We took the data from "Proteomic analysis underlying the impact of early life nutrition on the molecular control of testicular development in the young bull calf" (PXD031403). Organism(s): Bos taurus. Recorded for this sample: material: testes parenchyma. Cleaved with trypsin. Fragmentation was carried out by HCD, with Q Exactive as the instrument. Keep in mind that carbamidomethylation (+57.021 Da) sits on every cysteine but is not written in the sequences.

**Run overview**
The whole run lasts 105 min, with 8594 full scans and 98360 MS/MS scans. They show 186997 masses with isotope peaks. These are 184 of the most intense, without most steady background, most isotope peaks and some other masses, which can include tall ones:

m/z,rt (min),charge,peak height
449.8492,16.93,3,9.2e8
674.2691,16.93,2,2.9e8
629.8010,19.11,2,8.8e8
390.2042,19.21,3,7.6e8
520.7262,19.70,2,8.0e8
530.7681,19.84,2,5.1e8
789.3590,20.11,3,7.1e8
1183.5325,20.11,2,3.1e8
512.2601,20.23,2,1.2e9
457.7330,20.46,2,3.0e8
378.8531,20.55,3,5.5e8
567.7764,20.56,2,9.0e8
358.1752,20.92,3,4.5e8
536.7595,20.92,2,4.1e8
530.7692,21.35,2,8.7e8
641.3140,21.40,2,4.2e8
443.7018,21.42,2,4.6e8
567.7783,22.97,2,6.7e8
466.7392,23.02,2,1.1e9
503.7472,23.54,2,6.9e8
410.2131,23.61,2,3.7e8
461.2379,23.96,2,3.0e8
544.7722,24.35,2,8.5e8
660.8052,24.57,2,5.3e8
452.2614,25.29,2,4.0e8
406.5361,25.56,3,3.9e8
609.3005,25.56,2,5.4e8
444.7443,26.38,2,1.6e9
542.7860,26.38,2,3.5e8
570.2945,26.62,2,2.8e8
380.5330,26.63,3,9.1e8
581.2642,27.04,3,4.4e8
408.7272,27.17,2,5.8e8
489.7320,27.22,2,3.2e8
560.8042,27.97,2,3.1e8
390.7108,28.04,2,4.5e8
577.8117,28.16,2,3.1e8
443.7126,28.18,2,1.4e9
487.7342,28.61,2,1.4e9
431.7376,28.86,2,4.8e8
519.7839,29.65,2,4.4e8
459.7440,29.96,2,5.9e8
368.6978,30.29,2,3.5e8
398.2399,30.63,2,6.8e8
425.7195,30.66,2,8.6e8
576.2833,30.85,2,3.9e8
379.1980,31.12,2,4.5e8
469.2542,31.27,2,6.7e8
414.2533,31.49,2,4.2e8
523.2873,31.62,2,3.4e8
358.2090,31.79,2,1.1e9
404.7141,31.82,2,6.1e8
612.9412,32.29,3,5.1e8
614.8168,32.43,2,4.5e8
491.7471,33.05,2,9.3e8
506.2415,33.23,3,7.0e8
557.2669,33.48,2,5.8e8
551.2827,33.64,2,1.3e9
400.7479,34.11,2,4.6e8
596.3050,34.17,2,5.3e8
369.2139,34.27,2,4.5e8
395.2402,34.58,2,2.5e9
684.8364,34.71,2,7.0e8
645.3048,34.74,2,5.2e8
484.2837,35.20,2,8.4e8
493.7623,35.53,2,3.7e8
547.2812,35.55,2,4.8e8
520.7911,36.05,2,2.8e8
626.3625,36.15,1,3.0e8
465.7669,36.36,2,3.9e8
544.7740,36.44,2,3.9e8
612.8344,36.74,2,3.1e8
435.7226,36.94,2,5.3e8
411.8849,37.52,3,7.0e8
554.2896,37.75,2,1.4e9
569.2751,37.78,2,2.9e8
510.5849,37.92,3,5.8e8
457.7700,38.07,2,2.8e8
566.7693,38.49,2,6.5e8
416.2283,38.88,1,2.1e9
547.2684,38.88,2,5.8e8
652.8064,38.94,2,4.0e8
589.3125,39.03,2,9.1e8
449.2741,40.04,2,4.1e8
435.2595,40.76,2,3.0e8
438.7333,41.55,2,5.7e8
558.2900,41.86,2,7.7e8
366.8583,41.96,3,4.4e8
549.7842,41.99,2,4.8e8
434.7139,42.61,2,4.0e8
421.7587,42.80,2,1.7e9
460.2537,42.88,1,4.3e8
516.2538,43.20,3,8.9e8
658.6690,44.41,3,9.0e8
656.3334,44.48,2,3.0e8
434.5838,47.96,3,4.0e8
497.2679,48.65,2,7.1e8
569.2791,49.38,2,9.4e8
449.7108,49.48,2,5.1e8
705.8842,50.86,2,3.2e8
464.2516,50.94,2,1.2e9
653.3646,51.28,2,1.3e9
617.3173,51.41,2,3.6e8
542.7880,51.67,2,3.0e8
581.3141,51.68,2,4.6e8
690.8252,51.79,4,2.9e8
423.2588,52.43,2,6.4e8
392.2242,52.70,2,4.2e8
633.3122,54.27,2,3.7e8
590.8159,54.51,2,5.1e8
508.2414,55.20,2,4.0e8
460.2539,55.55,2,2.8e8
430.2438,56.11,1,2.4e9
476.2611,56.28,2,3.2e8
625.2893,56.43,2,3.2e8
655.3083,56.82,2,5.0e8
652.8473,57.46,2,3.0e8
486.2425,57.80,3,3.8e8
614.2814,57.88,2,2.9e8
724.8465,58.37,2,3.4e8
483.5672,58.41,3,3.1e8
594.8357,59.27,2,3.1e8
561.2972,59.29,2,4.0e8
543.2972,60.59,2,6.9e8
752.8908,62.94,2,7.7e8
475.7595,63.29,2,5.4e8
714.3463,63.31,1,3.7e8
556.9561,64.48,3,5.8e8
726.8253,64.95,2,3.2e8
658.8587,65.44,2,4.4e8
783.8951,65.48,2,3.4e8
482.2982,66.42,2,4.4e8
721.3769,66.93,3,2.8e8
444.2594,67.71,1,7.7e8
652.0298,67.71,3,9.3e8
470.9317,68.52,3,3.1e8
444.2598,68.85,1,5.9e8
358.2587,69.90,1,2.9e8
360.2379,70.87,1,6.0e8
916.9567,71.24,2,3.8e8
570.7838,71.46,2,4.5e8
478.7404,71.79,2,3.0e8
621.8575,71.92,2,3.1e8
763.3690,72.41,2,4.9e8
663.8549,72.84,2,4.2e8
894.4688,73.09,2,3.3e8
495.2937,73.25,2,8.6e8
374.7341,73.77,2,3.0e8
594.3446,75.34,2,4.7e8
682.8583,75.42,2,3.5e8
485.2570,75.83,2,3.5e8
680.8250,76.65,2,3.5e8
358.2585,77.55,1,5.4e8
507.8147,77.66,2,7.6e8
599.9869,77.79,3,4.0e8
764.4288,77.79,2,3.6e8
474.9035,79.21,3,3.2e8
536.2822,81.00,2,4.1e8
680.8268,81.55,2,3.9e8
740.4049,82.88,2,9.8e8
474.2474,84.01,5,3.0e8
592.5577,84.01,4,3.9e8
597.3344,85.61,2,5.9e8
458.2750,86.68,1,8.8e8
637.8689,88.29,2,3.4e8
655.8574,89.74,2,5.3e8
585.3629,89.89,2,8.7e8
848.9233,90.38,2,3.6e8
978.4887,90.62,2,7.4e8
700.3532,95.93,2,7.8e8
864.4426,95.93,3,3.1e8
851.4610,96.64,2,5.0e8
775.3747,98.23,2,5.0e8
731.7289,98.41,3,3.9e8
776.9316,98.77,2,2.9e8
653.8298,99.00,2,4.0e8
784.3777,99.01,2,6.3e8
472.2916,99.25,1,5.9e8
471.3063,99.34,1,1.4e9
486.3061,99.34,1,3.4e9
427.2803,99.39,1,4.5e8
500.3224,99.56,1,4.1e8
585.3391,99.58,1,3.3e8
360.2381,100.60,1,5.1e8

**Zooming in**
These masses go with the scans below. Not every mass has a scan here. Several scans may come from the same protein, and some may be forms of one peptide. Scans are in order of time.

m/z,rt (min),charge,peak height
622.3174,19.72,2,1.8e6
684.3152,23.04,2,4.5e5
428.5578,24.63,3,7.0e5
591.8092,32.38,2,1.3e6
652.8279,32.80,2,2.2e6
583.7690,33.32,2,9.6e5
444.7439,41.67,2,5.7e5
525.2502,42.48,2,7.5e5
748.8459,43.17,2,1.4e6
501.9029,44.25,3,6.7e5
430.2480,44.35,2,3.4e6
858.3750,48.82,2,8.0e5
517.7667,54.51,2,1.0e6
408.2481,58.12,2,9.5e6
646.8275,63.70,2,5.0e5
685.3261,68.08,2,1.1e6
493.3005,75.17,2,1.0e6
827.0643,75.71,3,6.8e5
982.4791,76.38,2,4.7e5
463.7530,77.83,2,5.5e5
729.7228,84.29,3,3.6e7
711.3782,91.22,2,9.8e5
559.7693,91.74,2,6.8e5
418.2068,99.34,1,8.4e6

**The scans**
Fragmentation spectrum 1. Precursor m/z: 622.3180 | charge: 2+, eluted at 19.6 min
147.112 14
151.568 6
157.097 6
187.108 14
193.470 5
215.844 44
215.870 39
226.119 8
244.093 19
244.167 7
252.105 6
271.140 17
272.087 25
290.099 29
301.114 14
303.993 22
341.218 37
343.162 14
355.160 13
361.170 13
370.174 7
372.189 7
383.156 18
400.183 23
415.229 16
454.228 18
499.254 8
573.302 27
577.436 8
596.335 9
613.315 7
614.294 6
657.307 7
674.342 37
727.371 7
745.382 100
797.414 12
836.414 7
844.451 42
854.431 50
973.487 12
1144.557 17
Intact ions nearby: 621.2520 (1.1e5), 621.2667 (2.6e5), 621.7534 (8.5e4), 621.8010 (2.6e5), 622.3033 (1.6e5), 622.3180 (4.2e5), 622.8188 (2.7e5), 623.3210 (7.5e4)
Leading candidate: VGNEVATGTGPNK
Estimated confidence: firm
Other candidates: nothing close
Protein: Double-stranded RNA-binding protein Staufen homolog 2 (STAU2, A0A3Q1M011)
Fragment annotation: 147.112 (y1+); 157.097 (b2+); 244.093 (int NE); 271.140 (b3+); 301.114 (int GNE); 343.162 (int NEV); 370.174 (int TGPN); 372.189 (a4+); 383.156 (b4-NH3+); 400.183 (b4+); 415.229 (y4+); 499.254 (b5+); 573.302 (y6+); 613.315 (precursor-H2O++); 674.342 (y7+); 727.371 (y8-H2O+); 745.382 (y8+); 844.451 (y9+); 973.487 (y10+); 1144.557 (y12+)
Probable co-eluting peptide: SSDVGGGSPGTPPK, 2+, precursor 621.80. Ions: 244.167 (y2+); 290.099 (b3+); 341.218 (y3+); 596.335 (y6+); 797.414 (y9+); 854.431 (y10+)

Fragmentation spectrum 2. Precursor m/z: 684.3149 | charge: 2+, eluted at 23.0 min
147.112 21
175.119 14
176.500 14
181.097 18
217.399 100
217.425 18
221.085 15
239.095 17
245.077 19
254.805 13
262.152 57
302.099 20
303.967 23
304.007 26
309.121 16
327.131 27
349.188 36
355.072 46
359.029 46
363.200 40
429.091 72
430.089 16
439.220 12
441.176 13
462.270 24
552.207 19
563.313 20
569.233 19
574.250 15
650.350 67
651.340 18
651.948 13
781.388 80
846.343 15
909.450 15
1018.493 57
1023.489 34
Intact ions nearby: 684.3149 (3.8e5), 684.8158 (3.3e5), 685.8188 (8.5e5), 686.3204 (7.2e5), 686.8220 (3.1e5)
Leading candidate: ESQNQMSTVTSR
Estimated confidence: firm
Other candidates: nothing close
Protein: LIM domain 7 (LMO7, A0A3Q1M7E1)
Fragment annotation: 175.119 (y1+); 262.152 (y2+); 327.131 (b3-H2O+); 363.200 (y3+); 441.176 (b4-H2O+); 462.270 (y4+); 563.313 (y5+); 569.233 (b5-H2O+); 650.350 (y6+); 781.388 (y7+); 909.450 (y8+); 1023.489 (y9+)

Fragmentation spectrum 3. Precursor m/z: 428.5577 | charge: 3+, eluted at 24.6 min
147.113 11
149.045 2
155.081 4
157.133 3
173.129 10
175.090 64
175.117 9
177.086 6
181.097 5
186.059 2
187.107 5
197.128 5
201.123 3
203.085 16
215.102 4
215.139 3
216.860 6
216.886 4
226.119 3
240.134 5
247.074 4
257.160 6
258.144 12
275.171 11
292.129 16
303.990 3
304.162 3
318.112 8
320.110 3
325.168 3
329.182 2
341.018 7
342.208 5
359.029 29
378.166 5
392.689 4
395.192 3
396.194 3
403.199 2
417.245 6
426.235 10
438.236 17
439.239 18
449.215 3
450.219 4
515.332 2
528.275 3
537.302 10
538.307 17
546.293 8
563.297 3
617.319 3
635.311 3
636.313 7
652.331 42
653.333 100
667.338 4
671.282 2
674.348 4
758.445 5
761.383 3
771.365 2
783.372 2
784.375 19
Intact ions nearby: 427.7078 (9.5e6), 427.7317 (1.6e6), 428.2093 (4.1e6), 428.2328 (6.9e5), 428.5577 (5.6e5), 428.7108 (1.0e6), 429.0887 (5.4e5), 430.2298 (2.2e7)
Leading candidate: KEPAPSGAELER
Estimated confidence: good
Other candidates: nothing close
Protein: LIM domain 7 (LMO7, A0A3Q1M7E1)
Fragment annotation: 175.117 (y1+); 240.134 (b2-H2O+); 258.144 (b2+); 304.162 (y2+); 325.168 (b7-H2O++); 417.245 (y3+); 426.235 (b4+); 528.275 (y4-H2O+); 546.293 (y4+); 617.319 (y5+); 667.338 (b7+); 674.348 (y6+); 761.383 (y7+)

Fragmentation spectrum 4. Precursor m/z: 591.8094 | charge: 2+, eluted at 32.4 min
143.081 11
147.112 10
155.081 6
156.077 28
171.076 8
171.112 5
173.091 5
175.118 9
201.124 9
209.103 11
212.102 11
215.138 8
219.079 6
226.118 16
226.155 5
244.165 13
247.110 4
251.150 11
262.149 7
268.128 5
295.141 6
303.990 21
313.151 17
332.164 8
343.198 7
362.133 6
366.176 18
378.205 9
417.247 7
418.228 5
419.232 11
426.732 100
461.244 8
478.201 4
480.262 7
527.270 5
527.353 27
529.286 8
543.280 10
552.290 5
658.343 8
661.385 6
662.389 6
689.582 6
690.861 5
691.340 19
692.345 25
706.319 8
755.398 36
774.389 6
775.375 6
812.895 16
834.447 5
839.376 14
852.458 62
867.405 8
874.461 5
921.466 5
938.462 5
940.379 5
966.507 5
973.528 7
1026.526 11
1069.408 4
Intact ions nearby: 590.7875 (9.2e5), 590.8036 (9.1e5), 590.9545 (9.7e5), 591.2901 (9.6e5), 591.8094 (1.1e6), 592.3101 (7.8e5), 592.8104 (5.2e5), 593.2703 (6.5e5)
Leading candidate: AASTPPGPELSR
Estimated confidence: firm
Other candidates: nothing close
Protein: Solute carrier family 41 member (SLC41A3, A0A3Q1LNZ9)
Fragment annotation: 143.081 (b2+); 175.118 (y1+); 212.102 (b3-H2O+); 262.149 (y2+); 313.151 (b4-H2O+); 378.205 (y7++); 426.732 (y8++); 658.343 (y6+); 755.398 (y7+); 834.447 (y8-H2O+); 852.458 (y8+); 921.466 (b10+)

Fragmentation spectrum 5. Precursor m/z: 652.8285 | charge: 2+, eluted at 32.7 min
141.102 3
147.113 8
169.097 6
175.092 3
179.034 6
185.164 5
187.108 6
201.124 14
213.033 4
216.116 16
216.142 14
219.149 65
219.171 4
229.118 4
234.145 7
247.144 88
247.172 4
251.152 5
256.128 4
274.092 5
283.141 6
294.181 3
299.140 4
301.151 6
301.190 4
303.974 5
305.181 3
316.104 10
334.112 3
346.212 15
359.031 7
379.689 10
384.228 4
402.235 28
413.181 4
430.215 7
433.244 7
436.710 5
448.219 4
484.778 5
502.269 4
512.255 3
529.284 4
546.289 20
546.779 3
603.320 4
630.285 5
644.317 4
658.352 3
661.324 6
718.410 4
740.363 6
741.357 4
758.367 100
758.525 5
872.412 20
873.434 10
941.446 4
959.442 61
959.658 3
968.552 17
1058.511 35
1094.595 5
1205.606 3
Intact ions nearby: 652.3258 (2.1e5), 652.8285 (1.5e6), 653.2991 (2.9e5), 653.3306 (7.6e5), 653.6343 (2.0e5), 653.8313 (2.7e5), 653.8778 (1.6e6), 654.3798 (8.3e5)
Leading candidate: VFVSNPDGSPASK
Estimated confidence: firm
Other candidates: nothing close
Protein: Complement C3 (LOC528040, E1B805)
Fragment annotation: 141.102 (int PA-CO); 147.113 (y1+); 169.097 (int PA); 187.108 (int VS); 219.149 (a2+); 234.145 (y2+); 247.144 (b2+); 256.128 (int SPA); 283.141 (int VSN-H2O); 301.151 (int VSN); 305.181 (y3+); 346.212 (b3+); 379.689 (y8++); 384.228 (y4-H2O+); 402.235 (y4+); 433.244 (b4+); 436.710 (y9++); 448.219 (int FVSN); 546.289 (y6+); 644.317 (precursor-NH3++); 740.363 (y8-H2O+); 741.357 (b7-H2O+); 758.367 (y8+); 872.412 (y9+); 959.442 (y10+); 1058.511 (y11+)

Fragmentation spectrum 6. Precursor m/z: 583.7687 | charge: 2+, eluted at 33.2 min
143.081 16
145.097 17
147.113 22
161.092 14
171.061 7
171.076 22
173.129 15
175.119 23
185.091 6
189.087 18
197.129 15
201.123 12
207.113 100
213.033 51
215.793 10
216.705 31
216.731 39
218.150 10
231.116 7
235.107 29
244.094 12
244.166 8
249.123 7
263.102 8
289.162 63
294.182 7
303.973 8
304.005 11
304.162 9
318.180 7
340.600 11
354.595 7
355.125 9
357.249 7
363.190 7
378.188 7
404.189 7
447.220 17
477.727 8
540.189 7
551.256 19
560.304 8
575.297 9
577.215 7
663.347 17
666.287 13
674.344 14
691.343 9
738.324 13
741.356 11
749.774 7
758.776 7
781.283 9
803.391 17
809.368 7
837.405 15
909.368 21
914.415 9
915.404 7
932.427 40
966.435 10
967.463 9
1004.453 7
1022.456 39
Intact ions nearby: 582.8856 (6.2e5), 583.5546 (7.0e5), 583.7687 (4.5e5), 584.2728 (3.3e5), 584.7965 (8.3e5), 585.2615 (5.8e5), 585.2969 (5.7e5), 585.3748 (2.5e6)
Leading candidate: SFEENINDAK
Estimated confidence: firm
Other candidates: nothing close
Protein: Zinc finger FYVE domain-containing protein 16 (ZFYVE16, E1BEG4)
Fragment annotation: 147.113 (y1+); 201.123 (y2-NH3+); 207.113 (a2+); 218.150 (y2+); 235.107 (b2+); 447.220 (y4+); 560.304 (y5+); 674.344 (y6+); 803.391 (y7+); 914.415 (y8-H2O+); 915.404 (y8-NH3+); 932.427 (y8+)

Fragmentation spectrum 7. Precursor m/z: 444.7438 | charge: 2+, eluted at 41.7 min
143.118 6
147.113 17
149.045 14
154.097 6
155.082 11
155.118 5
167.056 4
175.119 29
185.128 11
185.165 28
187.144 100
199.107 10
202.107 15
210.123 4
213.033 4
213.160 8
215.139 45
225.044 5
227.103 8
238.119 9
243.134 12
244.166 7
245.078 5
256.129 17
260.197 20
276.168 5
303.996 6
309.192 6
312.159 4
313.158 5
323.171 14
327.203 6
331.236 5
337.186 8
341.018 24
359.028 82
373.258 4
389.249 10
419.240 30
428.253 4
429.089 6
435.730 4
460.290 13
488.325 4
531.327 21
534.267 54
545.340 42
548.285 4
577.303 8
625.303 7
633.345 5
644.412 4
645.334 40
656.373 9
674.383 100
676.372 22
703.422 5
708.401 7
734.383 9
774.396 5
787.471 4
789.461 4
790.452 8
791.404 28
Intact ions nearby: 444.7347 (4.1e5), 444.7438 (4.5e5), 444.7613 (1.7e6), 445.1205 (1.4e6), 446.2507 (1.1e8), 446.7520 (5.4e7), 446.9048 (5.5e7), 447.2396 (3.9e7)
Leading candidate: EDIASVVR
Estimated confidence: good
Other candidates: nothing close
Protein: Dihydroorotate dehydrogenase (quinone), mitochondrial (DHODH, Q5E9W3)
Fragment annotation: 175.119 (y1+); 245.078 (b2+); 373.258 (y3+); 460.290 (y4+); 531.327 (y5+); 644.412 (y6+)
Probable co-eluting peptide: TLEGVITR, 2+, precursor 444.76. Ions: 215.139 (b2+); 276.168 (y2+); 389.249 (y3+); 488.325 (y4+); 545.340 (y5+); 674.383 (y6+); 787.471 (y7+)

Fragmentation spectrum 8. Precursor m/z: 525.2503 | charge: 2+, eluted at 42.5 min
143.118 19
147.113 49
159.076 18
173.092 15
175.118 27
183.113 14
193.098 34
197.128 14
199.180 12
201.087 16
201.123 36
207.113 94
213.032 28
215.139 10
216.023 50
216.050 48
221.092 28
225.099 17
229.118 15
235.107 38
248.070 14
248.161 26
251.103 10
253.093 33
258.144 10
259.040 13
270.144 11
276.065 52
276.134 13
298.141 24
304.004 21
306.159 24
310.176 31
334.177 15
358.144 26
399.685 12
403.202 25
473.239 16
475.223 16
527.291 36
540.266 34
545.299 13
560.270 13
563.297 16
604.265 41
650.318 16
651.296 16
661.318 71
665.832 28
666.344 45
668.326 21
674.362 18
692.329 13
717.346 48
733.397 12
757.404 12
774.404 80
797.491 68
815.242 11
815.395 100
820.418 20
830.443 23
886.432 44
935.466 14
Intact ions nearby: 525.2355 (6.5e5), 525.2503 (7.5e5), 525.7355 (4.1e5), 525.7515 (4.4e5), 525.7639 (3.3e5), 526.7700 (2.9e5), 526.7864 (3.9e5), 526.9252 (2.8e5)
Leading candidate: YAFQYETK
Estimated confidence: firm
Other candidates: nothing close
Protein: Complement C3 (LOC528040, E1B805)
Fragment annotation: 147.113 (y1+); 207.113 (a2+); 235.107 (b2+); 248.161 (y2+); 399.685 (y6-NH3++); 540.266 (y4+); 650.318 (y5-H2O+); 651.296 (y5-NH3+); 668.326 (y5+); 815.395 (y6+); 886.432 (y7+)
Probable co-eluting peptide: DCLTSYYK, 2+, precursor 525.24. Ions: 276.065 (b2+); 310.176 (y2+); 473.239 (y3+); 560.270 (y4+); 661.318 (y5+); 774.404 (y6+)

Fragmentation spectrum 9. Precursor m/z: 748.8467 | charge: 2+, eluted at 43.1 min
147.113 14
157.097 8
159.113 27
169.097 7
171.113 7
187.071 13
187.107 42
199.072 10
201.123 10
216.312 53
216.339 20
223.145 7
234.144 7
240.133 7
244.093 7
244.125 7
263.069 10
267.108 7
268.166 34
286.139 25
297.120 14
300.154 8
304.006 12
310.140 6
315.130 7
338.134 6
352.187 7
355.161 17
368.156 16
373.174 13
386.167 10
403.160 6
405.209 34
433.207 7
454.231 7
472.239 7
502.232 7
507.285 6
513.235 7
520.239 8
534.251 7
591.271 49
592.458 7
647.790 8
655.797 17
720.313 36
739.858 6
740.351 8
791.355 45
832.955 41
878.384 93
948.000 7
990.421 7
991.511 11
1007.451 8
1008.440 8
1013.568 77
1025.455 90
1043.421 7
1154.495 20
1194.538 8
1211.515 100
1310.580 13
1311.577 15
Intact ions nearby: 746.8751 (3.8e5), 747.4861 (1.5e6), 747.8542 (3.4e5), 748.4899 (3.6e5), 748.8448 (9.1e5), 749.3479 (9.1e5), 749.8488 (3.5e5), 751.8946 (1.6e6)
Leading candidate: VSVGEFSAEGEGNSK
Estimated confidence: firm
Other candidates: nothing close
Protein: Double-stranded RNA-binding protein Staufen homolog 2 (STAU2, A0A3Q1M011)
Fragment annotation: 147.113 (y1+); 157.097 (int VG); 159.113 (a2+); 169.097 (b2-H2O+); 187.071 (int GE); 187.107 (b2+); 234.144 (y2+); 244.093 (int GEG); 268.166 (b3-H2O+); 286.139 (int VGE); 373.174 (int SVGE); 405.209 (y4+); 433.207 (int VGEF); 454.231 (b5-H2O+); 472.239 (b5+); 513.235 (y10++); 534.251 (y5+); 591.271 (y6+); 655.797 (y13++); 720.313 (y7+); 791.355 (y8+); 878.384 (y9+); 1007.451 (y10-H2O+); 1025.455 (y10+); 1154.495 (y11+); 1211.515 (y12+); 1310.580 (y13+); 1311.577 (y13+ 13C)

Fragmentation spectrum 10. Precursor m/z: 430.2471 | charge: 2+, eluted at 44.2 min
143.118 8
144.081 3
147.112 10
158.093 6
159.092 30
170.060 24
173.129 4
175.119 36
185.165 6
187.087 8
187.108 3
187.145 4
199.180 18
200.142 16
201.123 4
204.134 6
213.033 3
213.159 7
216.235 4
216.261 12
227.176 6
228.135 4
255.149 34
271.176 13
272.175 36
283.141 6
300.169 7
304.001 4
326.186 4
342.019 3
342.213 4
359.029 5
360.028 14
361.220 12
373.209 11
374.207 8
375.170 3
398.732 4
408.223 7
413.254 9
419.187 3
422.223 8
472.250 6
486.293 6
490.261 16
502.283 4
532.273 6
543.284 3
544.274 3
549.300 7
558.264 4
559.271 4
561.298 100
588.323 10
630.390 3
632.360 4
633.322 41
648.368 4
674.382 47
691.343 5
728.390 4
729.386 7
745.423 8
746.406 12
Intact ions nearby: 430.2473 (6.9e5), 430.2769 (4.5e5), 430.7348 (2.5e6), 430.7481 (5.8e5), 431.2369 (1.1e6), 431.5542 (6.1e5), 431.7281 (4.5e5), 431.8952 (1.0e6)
Leading candidate: LLTIEDR
Estimated confidence: firm
Other candidates: nothing close
Protein: Interferon-induced helicase C domain-containing protein 1 (A0A5H2Q774)
Fragment annotation: 158.093 (y1-NH3+); 175.119 (y1+); 199.180 (a2+); 227.176 (b2+); 419.187 (y3+); 532.273 (y4+); 633.322 (y5+); 728.390 (y6-H2O+); 729.386 (y6-NH3+); 746.406 (y6+)
Probable co-eluting peptide: WLAESVR, 2+, precursor 430.74. Ions: 300.169 (b2+); 361.220 (y3+); 490.261 (y4+); 561.298 (y5+); 674.382 (y6+)

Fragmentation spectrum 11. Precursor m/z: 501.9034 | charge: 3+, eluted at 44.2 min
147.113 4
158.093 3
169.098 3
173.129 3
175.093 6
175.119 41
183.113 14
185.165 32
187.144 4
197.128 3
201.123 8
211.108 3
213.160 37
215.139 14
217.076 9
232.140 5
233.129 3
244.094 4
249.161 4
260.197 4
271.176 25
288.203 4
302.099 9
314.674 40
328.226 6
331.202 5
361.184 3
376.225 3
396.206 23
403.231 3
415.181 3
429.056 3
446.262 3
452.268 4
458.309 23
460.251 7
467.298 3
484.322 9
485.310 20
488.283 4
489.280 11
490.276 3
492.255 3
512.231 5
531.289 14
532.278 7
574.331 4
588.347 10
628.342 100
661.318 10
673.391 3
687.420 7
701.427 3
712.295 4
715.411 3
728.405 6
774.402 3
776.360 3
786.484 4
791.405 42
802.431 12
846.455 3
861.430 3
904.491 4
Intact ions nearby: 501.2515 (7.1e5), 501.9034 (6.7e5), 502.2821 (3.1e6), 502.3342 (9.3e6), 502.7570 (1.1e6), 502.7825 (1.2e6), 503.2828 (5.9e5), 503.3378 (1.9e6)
Leading candidate: M(ox)HQVMSIEEVER
Estimated confidence: good
Other candidates: MHQVM(ox)SIEEVER - speculative
Protein: Charged multivesicular body protein 6 (CHMP6, A0AAA9TUU3)
Fragment annotation (top candidate): 158.093 (y1-NH3+); 175.119 (y1+); 403.231 (y3+); 512.231 (b4+); 532.278 (y4+); 661.318 (y5+); 712.295 (b6-H2O+); 774.402 (y6+); 861.430 (y7+)
Probable co-eluting peptide: DGEIVGLSGR, 2+, precursor 501.76. Ions: 232.140 (y2+); 302.099 (b3+); 415.181 (b4+); 489.280 (y5+); 588.347 (y6+)

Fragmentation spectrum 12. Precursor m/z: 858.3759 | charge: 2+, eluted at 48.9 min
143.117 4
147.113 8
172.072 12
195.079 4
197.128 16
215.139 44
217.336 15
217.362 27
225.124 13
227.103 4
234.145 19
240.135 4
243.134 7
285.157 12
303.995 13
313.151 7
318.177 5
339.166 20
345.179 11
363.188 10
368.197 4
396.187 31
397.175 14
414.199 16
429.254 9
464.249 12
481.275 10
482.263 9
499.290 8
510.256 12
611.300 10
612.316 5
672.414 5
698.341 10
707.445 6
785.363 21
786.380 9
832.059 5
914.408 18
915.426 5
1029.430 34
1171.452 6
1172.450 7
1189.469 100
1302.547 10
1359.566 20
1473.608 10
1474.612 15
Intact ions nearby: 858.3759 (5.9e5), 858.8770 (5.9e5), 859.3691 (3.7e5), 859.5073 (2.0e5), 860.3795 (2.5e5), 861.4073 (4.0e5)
Leading candidate: EINGICDESSTFESK
Estimated confidence: firm
Other candidates: nothing close
Protein: LIM domain 7 (LMO7, A0A3Q1M7E1)
Fragment annotation: 147.113 (y1+); 172.072 (int NG); 215.139 (a2+); 225.124 (b2-H2O+); 234.145 (y2+); 243.134 (b2+); 285.157 (int ING); 339.166 (b3-H2O+); 345.179 (y3-H2O+); 363.188 (y3+); 396.187 (b4-H2O+); 397.175 (b4-NH3+); 414.199 (b4+); 510.256 (y4+); 611.300 (y5+); 698.341 (y6+); 785.363 (y7+); 914.408 (y8+); 1029.430 (y9+); 1171.452 (y10-H2O+); 1172.450 (y10-NH3+); 1189.469 (y10+); 1302.547 (y11+); 1359.566 (y12+); 1473.608 (y13+); 1474.612 (y13+ 13C)

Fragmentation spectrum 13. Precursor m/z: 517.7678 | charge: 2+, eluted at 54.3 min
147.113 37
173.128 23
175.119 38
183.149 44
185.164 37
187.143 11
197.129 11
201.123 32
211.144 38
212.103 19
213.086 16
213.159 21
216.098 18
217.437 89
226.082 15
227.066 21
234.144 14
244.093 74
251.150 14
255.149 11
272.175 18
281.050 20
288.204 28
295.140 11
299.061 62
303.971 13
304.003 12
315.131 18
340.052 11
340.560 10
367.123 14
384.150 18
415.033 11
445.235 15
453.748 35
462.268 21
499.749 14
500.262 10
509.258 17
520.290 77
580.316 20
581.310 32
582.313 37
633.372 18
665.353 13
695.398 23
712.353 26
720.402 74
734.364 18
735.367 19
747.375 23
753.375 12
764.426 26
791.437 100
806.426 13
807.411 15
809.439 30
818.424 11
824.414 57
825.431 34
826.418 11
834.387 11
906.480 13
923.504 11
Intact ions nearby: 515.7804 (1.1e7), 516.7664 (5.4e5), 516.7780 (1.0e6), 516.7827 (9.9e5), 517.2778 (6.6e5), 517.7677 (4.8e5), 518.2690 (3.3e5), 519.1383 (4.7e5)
Leading candidate: DQASLPFTR
Estimated confidence: firm
Other candidates: nothing close
Protein: LIM domain 7 (LMO7, A0A3Q1M7E1)
Fragment annotation: 175.119 (y1+); 216.098 (a2+); 226.082 (b2-H2O+); 227.066 (b2-NH3+); 244.093 (b2+); 315.131 (b3+); 384.150 (b4-H2O+); 509.258 (precursor-NH3++); 520.290 (y4+); 633.372 (y5+); 720.402 (y6+); 791.437 (y7+)

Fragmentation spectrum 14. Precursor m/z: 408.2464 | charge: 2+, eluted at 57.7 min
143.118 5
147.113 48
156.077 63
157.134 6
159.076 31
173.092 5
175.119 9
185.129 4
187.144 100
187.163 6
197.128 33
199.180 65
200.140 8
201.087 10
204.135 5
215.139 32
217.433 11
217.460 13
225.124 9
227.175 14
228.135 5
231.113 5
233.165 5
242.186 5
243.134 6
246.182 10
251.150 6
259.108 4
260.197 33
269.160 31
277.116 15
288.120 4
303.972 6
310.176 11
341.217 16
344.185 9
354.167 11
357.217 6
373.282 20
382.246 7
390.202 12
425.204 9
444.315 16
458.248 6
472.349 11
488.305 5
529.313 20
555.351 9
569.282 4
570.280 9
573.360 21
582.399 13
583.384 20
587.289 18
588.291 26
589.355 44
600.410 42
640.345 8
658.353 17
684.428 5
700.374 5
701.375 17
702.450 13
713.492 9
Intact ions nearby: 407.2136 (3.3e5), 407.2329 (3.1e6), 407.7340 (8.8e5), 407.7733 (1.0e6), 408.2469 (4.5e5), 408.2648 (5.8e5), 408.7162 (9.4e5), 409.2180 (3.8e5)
Leading candidate: ELEALLK
Estimated confidence: good
Other candidates: nothing close
Protein: Dihydroorotate dehydrogenase (quinone), mitochondrial (DHODH, Q5E9W3) (or a close relative)
Fragment annotation: 147.113 (y1+); 215.139 (a2+); 225.124 (b2-H2O+); 242.186 (y2-H2O+); 243.134 (b2+); 260.197 (y2+); 344.185 (a3+); 354.167 (b3-H2O+); 373.282 (y3+); 425.204 (b4-H2O+); 444.315 (y4+); 555.351 (y5-H2O+); 573.360 (y5+)

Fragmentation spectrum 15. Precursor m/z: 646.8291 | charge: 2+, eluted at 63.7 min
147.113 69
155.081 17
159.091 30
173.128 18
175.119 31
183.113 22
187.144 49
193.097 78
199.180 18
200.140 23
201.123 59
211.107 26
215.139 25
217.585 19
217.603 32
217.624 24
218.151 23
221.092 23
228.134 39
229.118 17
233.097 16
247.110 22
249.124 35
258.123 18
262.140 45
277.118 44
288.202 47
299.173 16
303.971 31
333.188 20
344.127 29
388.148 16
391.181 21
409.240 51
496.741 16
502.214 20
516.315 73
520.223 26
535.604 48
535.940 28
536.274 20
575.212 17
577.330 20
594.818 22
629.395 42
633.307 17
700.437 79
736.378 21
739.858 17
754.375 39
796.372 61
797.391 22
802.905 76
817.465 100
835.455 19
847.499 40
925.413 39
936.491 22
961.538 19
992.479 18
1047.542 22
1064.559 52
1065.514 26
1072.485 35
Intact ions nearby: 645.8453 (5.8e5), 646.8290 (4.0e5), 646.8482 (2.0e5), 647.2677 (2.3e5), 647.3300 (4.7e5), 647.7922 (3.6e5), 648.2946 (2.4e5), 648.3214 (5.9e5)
Leading candidate: EDSNFALGQLAK
Estimated confidence: firm
Other candidates: nothing close
Protein: DIS3-like exonuclease 2 (DIS3L2, E1B7R0)
Fragment annotation: 147.113 (y1+); 200.140 (y2-H2O+); 201.123 (y2-NH3+); 218.151 (y2+); 516.315 (y5+); 575.212 (b5-H2O+); 629.395 (y6+); 700.437 (y7+); 847.499 (y8+); 961.538 (y9+)

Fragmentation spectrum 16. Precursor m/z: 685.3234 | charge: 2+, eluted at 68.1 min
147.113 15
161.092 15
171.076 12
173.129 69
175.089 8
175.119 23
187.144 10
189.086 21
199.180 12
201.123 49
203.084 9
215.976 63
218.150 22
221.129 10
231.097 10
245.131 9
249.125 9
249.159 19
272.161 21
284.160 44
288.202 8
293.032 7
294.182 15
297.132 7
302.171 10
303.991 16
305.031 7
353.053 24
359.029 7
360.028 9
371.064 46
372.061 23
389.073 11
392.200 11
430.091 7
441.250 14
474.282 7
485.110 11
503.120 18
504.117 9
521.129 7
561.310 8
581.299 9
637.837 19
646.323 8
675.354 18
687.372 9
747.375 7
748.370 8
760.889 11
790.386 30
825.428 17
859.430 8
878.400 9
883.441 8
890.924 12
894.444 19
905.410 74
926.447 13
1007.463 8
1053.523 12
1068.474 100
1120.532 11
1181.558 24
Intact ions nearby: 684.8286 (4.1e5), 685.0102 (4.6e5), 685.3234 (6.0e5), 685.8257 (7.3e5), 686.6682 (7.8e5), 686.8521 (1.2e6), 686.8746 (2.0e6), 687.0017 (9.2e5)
Leading candidate: TSLYDDNSWIR
Estimated confidence: firm
Other candidates: nothing close
Protein: LIM domain 7 (LMO7, A0A3Q1M7E1)
Fragment annotation: 161.092 (a2+); 171.076 (b2-H2O+); 175.119 (y1+); 189.086 (b2+); 284.160 (b3-H2O+); 288.202 (y2+); 302.171 (b3+); 474.282 (y3+); 561.310 (y4+); 675.354 (y5+); 790.386 (y6+); 905.410 (y7+); 1068.474 (y8+); 1181.558 (y9+)

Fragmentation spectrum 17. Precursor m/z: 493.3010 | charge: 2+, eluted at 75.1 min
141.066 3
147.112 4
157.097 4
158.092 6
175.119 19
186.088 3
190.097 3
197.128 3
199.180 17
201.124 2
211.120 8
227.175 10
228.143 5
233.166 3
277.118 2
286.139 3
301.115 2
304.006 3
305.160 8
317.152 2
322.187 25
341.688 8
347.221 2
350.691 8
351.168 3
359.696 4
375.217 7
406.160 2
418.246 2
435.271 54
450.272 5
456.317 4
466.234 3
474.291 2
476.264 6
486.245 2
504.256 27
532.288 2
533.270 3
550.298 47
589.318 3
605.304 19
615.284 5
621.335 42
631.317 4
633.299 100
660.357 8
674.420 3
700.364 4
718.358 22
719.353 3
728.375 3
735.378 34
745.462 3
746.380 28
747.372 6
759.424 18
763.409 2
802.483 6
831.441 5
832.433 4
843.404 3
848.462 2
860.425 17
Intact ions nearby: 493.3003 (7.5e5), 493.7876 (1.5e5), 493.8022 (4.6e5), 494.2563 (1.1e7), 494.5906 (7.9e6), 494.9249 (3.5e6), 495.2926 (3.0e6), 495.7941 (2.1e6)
Leading candidate: LLVADVLDK
Estimated confidence: good
Other candidates: nothing close
Protein: Interferon-induced helicase C domain-containing protein 1 (A0A5H2Q774)
Fragment annotation: 147.112 (y1+); 199.180 (a2+); 227.175 (b2+); 474.291 (y4+); 589.318 (y5+); 660.357 (y6+); 759.424 (y7+)
Probable co-eluting peptide: ARFEELNADLFR, 3+, precursor 494.26. Ions: 175.119 (y1+); 228.143 (b2+); 322.187 (y2+); 435.271 (y3+); 504.256 (b4+); 550.298 (y4+); 621.335 (y5+); 633.299 (b5+); 735.378 (y6+); 746.380 (b6+); 848.462 (y7+); 860.425 (b7+)

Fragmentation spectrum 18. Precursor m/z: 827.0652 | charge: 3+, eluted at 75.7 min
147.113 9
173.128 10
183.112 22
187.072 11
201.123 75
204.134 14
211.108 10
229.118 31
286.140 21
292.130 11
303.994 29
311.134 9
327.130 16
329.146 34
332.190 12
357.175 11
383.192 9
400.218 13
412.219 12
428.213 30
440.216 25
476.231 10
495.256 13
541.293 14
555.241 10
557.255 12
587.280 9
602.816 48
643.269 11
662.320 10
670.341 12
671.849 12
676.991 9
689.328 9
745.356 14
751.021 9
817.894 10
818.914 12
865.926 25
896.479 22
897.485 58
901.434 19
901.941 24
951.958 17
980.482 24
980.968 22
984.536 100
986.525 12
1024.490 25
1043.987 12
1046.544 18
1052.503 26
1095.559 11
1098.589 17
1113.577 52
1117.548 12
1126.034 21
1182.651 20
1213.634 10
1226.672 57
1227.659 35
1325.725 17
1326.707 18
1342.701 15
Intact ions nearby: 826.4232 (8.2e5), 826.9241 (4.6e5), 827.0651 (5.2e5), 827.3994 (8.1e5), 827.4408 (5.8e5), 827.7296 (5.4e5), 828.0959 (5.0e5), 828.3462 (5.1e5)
Leading candidate: EVFGSGTACQVCPVHQILYQGK at M+1
Estimated confidence: good
Other candidates: nothing close
Protein: Branched-chain-amino-acid aminotransferase, mitochondrial (BCAT2, Q5EA40)
Fragment annotation: 147.113 (y1+); 201.123 (a2+); 204.134 (y2+); 211.108 (b2-H2O+); 229.118 (b2+); 332.190 (y3+); 495.256 (y4+); 671.849 (y11++); 986.525 (y8+); 1182.651 (y10+); 1342.701 (y11+)

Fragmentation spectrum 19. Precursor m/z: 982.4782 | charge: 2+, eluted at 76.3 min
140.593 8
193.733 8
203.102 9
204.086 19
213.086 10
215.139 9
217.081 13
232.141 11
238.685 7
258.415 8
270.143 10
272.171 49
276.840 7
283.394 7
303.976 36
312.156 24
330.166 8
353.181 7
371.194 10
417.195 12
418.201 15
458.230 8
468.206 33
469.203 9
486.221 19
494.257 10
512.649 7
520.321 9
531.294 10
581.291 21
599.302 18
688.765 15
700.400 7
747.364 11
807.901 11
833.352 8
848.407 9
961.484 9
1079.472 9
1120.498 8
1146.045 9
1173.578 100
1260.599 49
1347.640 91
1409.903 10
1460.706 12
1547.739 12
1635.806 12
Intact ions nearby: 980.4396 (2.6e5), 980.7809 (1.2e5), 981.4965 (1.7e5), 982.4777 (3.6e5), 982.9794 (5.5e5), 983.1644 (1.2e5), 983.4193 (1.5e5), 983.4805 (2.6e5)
Leading candidate: DTLSSISSPDLTSELGEGR
Estimated confidence: firm
Other candidates: nothing close
Protein: LIM domain 7 (LMO7, A0A3Q1M7E1)
Fragment annotation: 213.086 (int PD); 215.139 (int TL); 217.081 (b2+); 232.141 (y2+); 312.156 (b3-H2O+); 330.166 (b3+); 417.195 (b4+); 418.201 (y4+); 486.221 (b5-H2O+); 531.294 (y5+); 599.302 (b6-H2O+); 747.364 (y7+); 848.407 (y8+); 961.484 (y9+); 1173.578 (y11+); 1260.599 (y12+); 1347.640 (y13+); 1460.706 (y14+); 1547.739 (y15+)

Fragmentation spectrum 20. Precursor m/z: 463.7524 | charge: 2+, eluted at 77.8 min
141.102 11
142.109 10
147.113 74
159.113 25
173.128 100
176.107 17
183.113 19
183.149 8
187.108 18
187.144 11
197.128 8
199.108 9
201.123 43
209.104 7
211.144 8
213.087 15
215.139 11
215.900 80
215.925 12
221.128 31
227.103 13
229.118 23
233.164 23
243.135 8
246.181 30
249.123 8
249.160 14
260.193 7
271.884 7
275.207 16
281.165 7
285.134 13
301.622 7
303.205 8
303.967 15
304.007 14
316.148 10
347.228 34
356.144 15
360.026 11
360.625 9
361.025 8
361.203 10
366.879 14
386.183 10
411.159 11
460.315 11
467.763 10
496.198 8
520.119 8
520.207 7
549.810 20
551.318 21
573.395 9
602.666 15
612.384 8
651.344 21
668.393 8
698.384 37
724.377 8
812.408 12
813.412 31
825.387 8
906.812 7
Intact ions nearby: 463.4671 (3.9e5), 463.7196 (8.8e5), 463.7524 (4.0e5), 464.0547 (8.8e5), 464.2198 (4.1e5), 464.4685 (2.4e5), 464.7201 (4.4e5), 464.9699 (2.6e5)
Leading candidate: LDFGFTVK
Estimated confidence: firm
Other candidates: nothing close
Protein: LIM domain 7 (LMO7, A0A3Q1M7E1)
Fragment annotation: 147.113 (y1+); 201.123 (a2+); 229.118 (b2+); 246.181 (y2+); 347.228 (y3+); 551.318 (y5+); 698.384 (y6+); 813.412 (y7+)

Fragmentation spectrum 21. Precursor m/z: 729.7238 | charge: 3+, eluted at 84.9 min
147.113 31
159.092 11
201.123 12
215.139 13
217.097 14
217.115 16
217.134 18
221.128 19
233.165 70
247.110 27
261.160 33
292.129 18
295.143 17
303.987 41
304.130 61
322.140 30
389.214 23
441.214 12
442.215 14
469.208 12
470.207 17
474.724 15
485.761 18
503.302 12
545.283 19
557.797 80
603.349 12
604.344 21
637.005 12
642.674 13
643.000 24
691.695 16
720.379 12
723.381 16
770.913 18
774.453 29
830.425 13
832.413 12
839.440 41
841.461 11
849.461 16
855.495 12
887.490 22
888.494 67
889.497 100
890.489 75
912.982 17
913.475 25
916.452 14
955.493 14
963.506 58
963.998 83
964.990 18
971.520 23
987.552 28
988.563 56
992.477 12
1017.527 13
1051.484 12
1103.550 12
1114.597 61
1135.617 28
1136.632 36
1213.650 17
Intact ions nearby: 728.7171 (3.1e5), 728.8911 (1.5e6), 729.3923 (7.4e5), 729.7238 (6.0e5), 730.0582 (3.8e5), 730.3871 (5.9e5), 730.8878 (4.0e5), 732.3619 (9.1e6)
Leading candidate: not identified

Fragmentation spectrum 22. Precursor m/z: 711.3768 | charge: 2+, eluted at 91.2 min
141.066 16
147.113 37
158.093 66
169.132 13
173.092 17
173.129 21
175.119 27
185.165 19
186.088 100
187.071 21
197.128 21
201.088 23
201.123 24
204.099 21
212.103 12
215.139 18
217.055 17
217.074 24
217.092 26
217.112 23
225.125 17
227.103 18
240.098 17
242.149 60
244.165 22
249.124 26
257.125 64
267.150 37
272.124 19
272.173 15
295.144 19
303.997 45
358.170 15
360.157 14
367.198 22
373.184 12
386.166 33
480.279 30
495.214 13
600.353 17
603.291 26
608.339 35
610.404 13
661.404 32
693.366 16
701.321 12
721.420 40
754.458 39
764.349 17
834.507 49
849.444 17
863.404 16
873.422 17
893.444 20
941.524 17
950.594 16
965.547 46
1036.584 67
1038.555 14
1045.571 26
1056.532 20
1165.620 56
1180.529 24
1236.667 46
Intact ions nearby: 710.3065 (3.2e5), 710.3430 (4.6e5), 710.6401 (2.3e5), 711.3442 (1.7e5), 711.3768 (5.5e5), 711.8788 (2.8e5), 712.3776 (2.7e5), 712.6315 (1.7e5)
Leading candidate: NAAEAMLLQLGYK
Estimated confidence: firm
Other candidates: nothing close
Protein: Double-stranded RNA-binding protein Staufen homolog 2 (STAU2, A0A3Q1M011)
Fragment annotation: 147.113 (y1+); 158.093 (a2+); 173.092 (int AE-CO); 186.088 (b2+); 201.088 (int AE); 240.098 (b3-NH3+); 242.149 (int LQ); 257.125 (b3+); 272.124 (int AAE); 358.170 (a4+); 367.198 (y3+); 386.166 (b4+); 480.279 (y4+); 608.339 (y5+); 701.321 (b7+); 721.420 (y6+); 834.507 (y7+); 965.547 (y8+); 1036.584 (y9+); 1165.620 (y10+); 1236.667 (y11+)

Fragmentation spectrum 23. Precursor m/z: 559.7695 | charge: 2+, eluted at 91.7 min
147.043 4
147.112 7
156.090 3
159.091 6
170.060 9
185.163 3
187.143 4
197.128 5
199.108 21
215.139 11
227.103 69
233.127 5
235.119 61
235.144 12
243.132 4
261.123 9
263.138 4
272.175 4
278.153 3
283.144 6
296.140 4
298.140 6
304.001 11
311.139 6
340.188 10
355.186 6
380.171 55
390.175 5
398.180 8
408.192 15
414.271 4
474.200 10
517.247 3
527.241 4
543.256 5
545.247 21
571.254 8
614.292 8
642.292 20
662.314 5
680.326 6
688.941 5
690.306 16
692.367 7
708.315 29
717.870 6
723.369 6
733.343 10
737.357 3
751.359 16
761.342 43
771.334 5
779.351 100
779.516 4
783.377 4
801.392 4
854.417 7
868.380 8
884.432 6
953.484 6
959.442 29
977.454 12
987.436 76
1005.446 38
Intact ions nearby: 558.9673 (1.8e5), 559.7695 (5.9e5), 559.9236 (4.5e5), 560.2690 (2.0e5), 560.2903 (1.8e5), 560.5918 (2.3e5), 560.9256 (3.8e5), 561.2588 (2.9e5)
Leading candidate: ELPHM(ox)QYGK
Estimated confidence: good
Other candidates: nothing close
Protein: COL8A1 protein (COL8A1, A7E303)
Fragment annotation: 147.112 (y1+); 215.139 (a2+); 243.132 (b2+); 340.188 (b3+); 390.175 (y6++); 642.292 (y5+); 779.351 (y6+)

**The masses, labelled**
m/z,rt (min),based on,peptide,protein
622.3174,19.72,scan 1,VGNEVATGTGPNK,STAU2
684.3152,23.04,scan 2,ESQNQMSTVTSR,LMO7
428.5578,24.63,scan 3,KEPAPSGAELER,LMO7
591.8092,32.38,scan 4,AASTPPGPELSR,SLC41A3
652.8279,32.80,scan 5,VFVSNPDGSPASK,Complement C3 (E1B805)
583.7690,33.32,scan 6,SFEENINDAK,ZFYVE16
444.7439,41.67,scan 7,EDIASVVR,DHODH
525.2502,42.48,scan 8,YAFQYETK,Complement C3 (E1B805)
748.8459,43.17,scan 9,VSVGEFSAEGEGNSK,STAU2
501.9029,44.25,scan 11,M(ox)HQVMSIEEVER (site uncertain),CHMP6
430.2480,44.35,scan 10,LLTIEDR,Interferon-induced helicase C domain-containing protein 1 (A0A5H2Q774)
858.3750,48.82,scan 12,EINGICDESSTFESK,LMO7
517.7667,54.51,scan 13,DQASLPFTR,LMO7
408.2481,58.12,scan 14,ELEALLK,DHODH (or a close relative)
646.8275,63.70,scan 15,EDSNFALGQLAK,DIS3L2
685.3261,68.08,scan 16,TSLYDDNSWIR,LMO7
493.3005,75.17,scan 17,LLVADVLDK,Interferon-induced helicase C domain-containing protein 1 (A0A5H2Q774)
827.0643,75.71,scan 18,EVFGSGTACQVCPVHQILYQGK at M+1,BCAT2
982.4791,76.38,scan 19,DTLSSISSPDLTSELGEGR,LMO7
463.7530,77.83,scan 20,LDFGFTVK,LMO7
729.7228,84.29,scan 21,unknown,-
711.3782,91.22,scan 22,NAAEAMLLQLGYK,STAU2
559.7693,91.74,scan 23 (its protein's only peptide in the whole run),ELPHM(ox)QYGK,COL8A1 (rests on one peptide)
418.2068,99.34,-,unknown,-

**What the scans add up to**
- Scans 1, 9 and 22: 3 peptides of Double-stranded RNA-binding protein Staufen homolog 2 (STAU2, A0A3Q1M011). These scans cover residues 289-303, 392-404 and 410-422 of its 616 residues.
- Scans 2, 3, 12, 13, 16, 19 and 20: 7 peptides of LIM domain 7 (LMO7, A0A3Q1M7E1). These scans cover residues 878-889, 1095-1113, 1142-1149, 1221-1229, 1285-1299, 1560-1571 and 1582-1592 of its 1781 residues.
- Scans 5 and 8: 2 peptides of Complement C3 (LOC528040, E1B805). These scans cover residues 376-388 and 1428-1435 of its 1662 residues.
- Scans 7 and 14: 2 peptides of Dihydroorotate dehydrogenase (quinone), mitochondrial (DHODH, Q5E9W3). These scans cover residues 265-272 and 372-378 of its 395 residues. 1 of the peptides could also come from a close relative.
- Scans 10 and 17: 2 peptides of Interferon-induced helicase C domain-containing protein 1 (A0A5H2Q774). These scans cover residues 130-138 and 144-150 of its 1021 residues.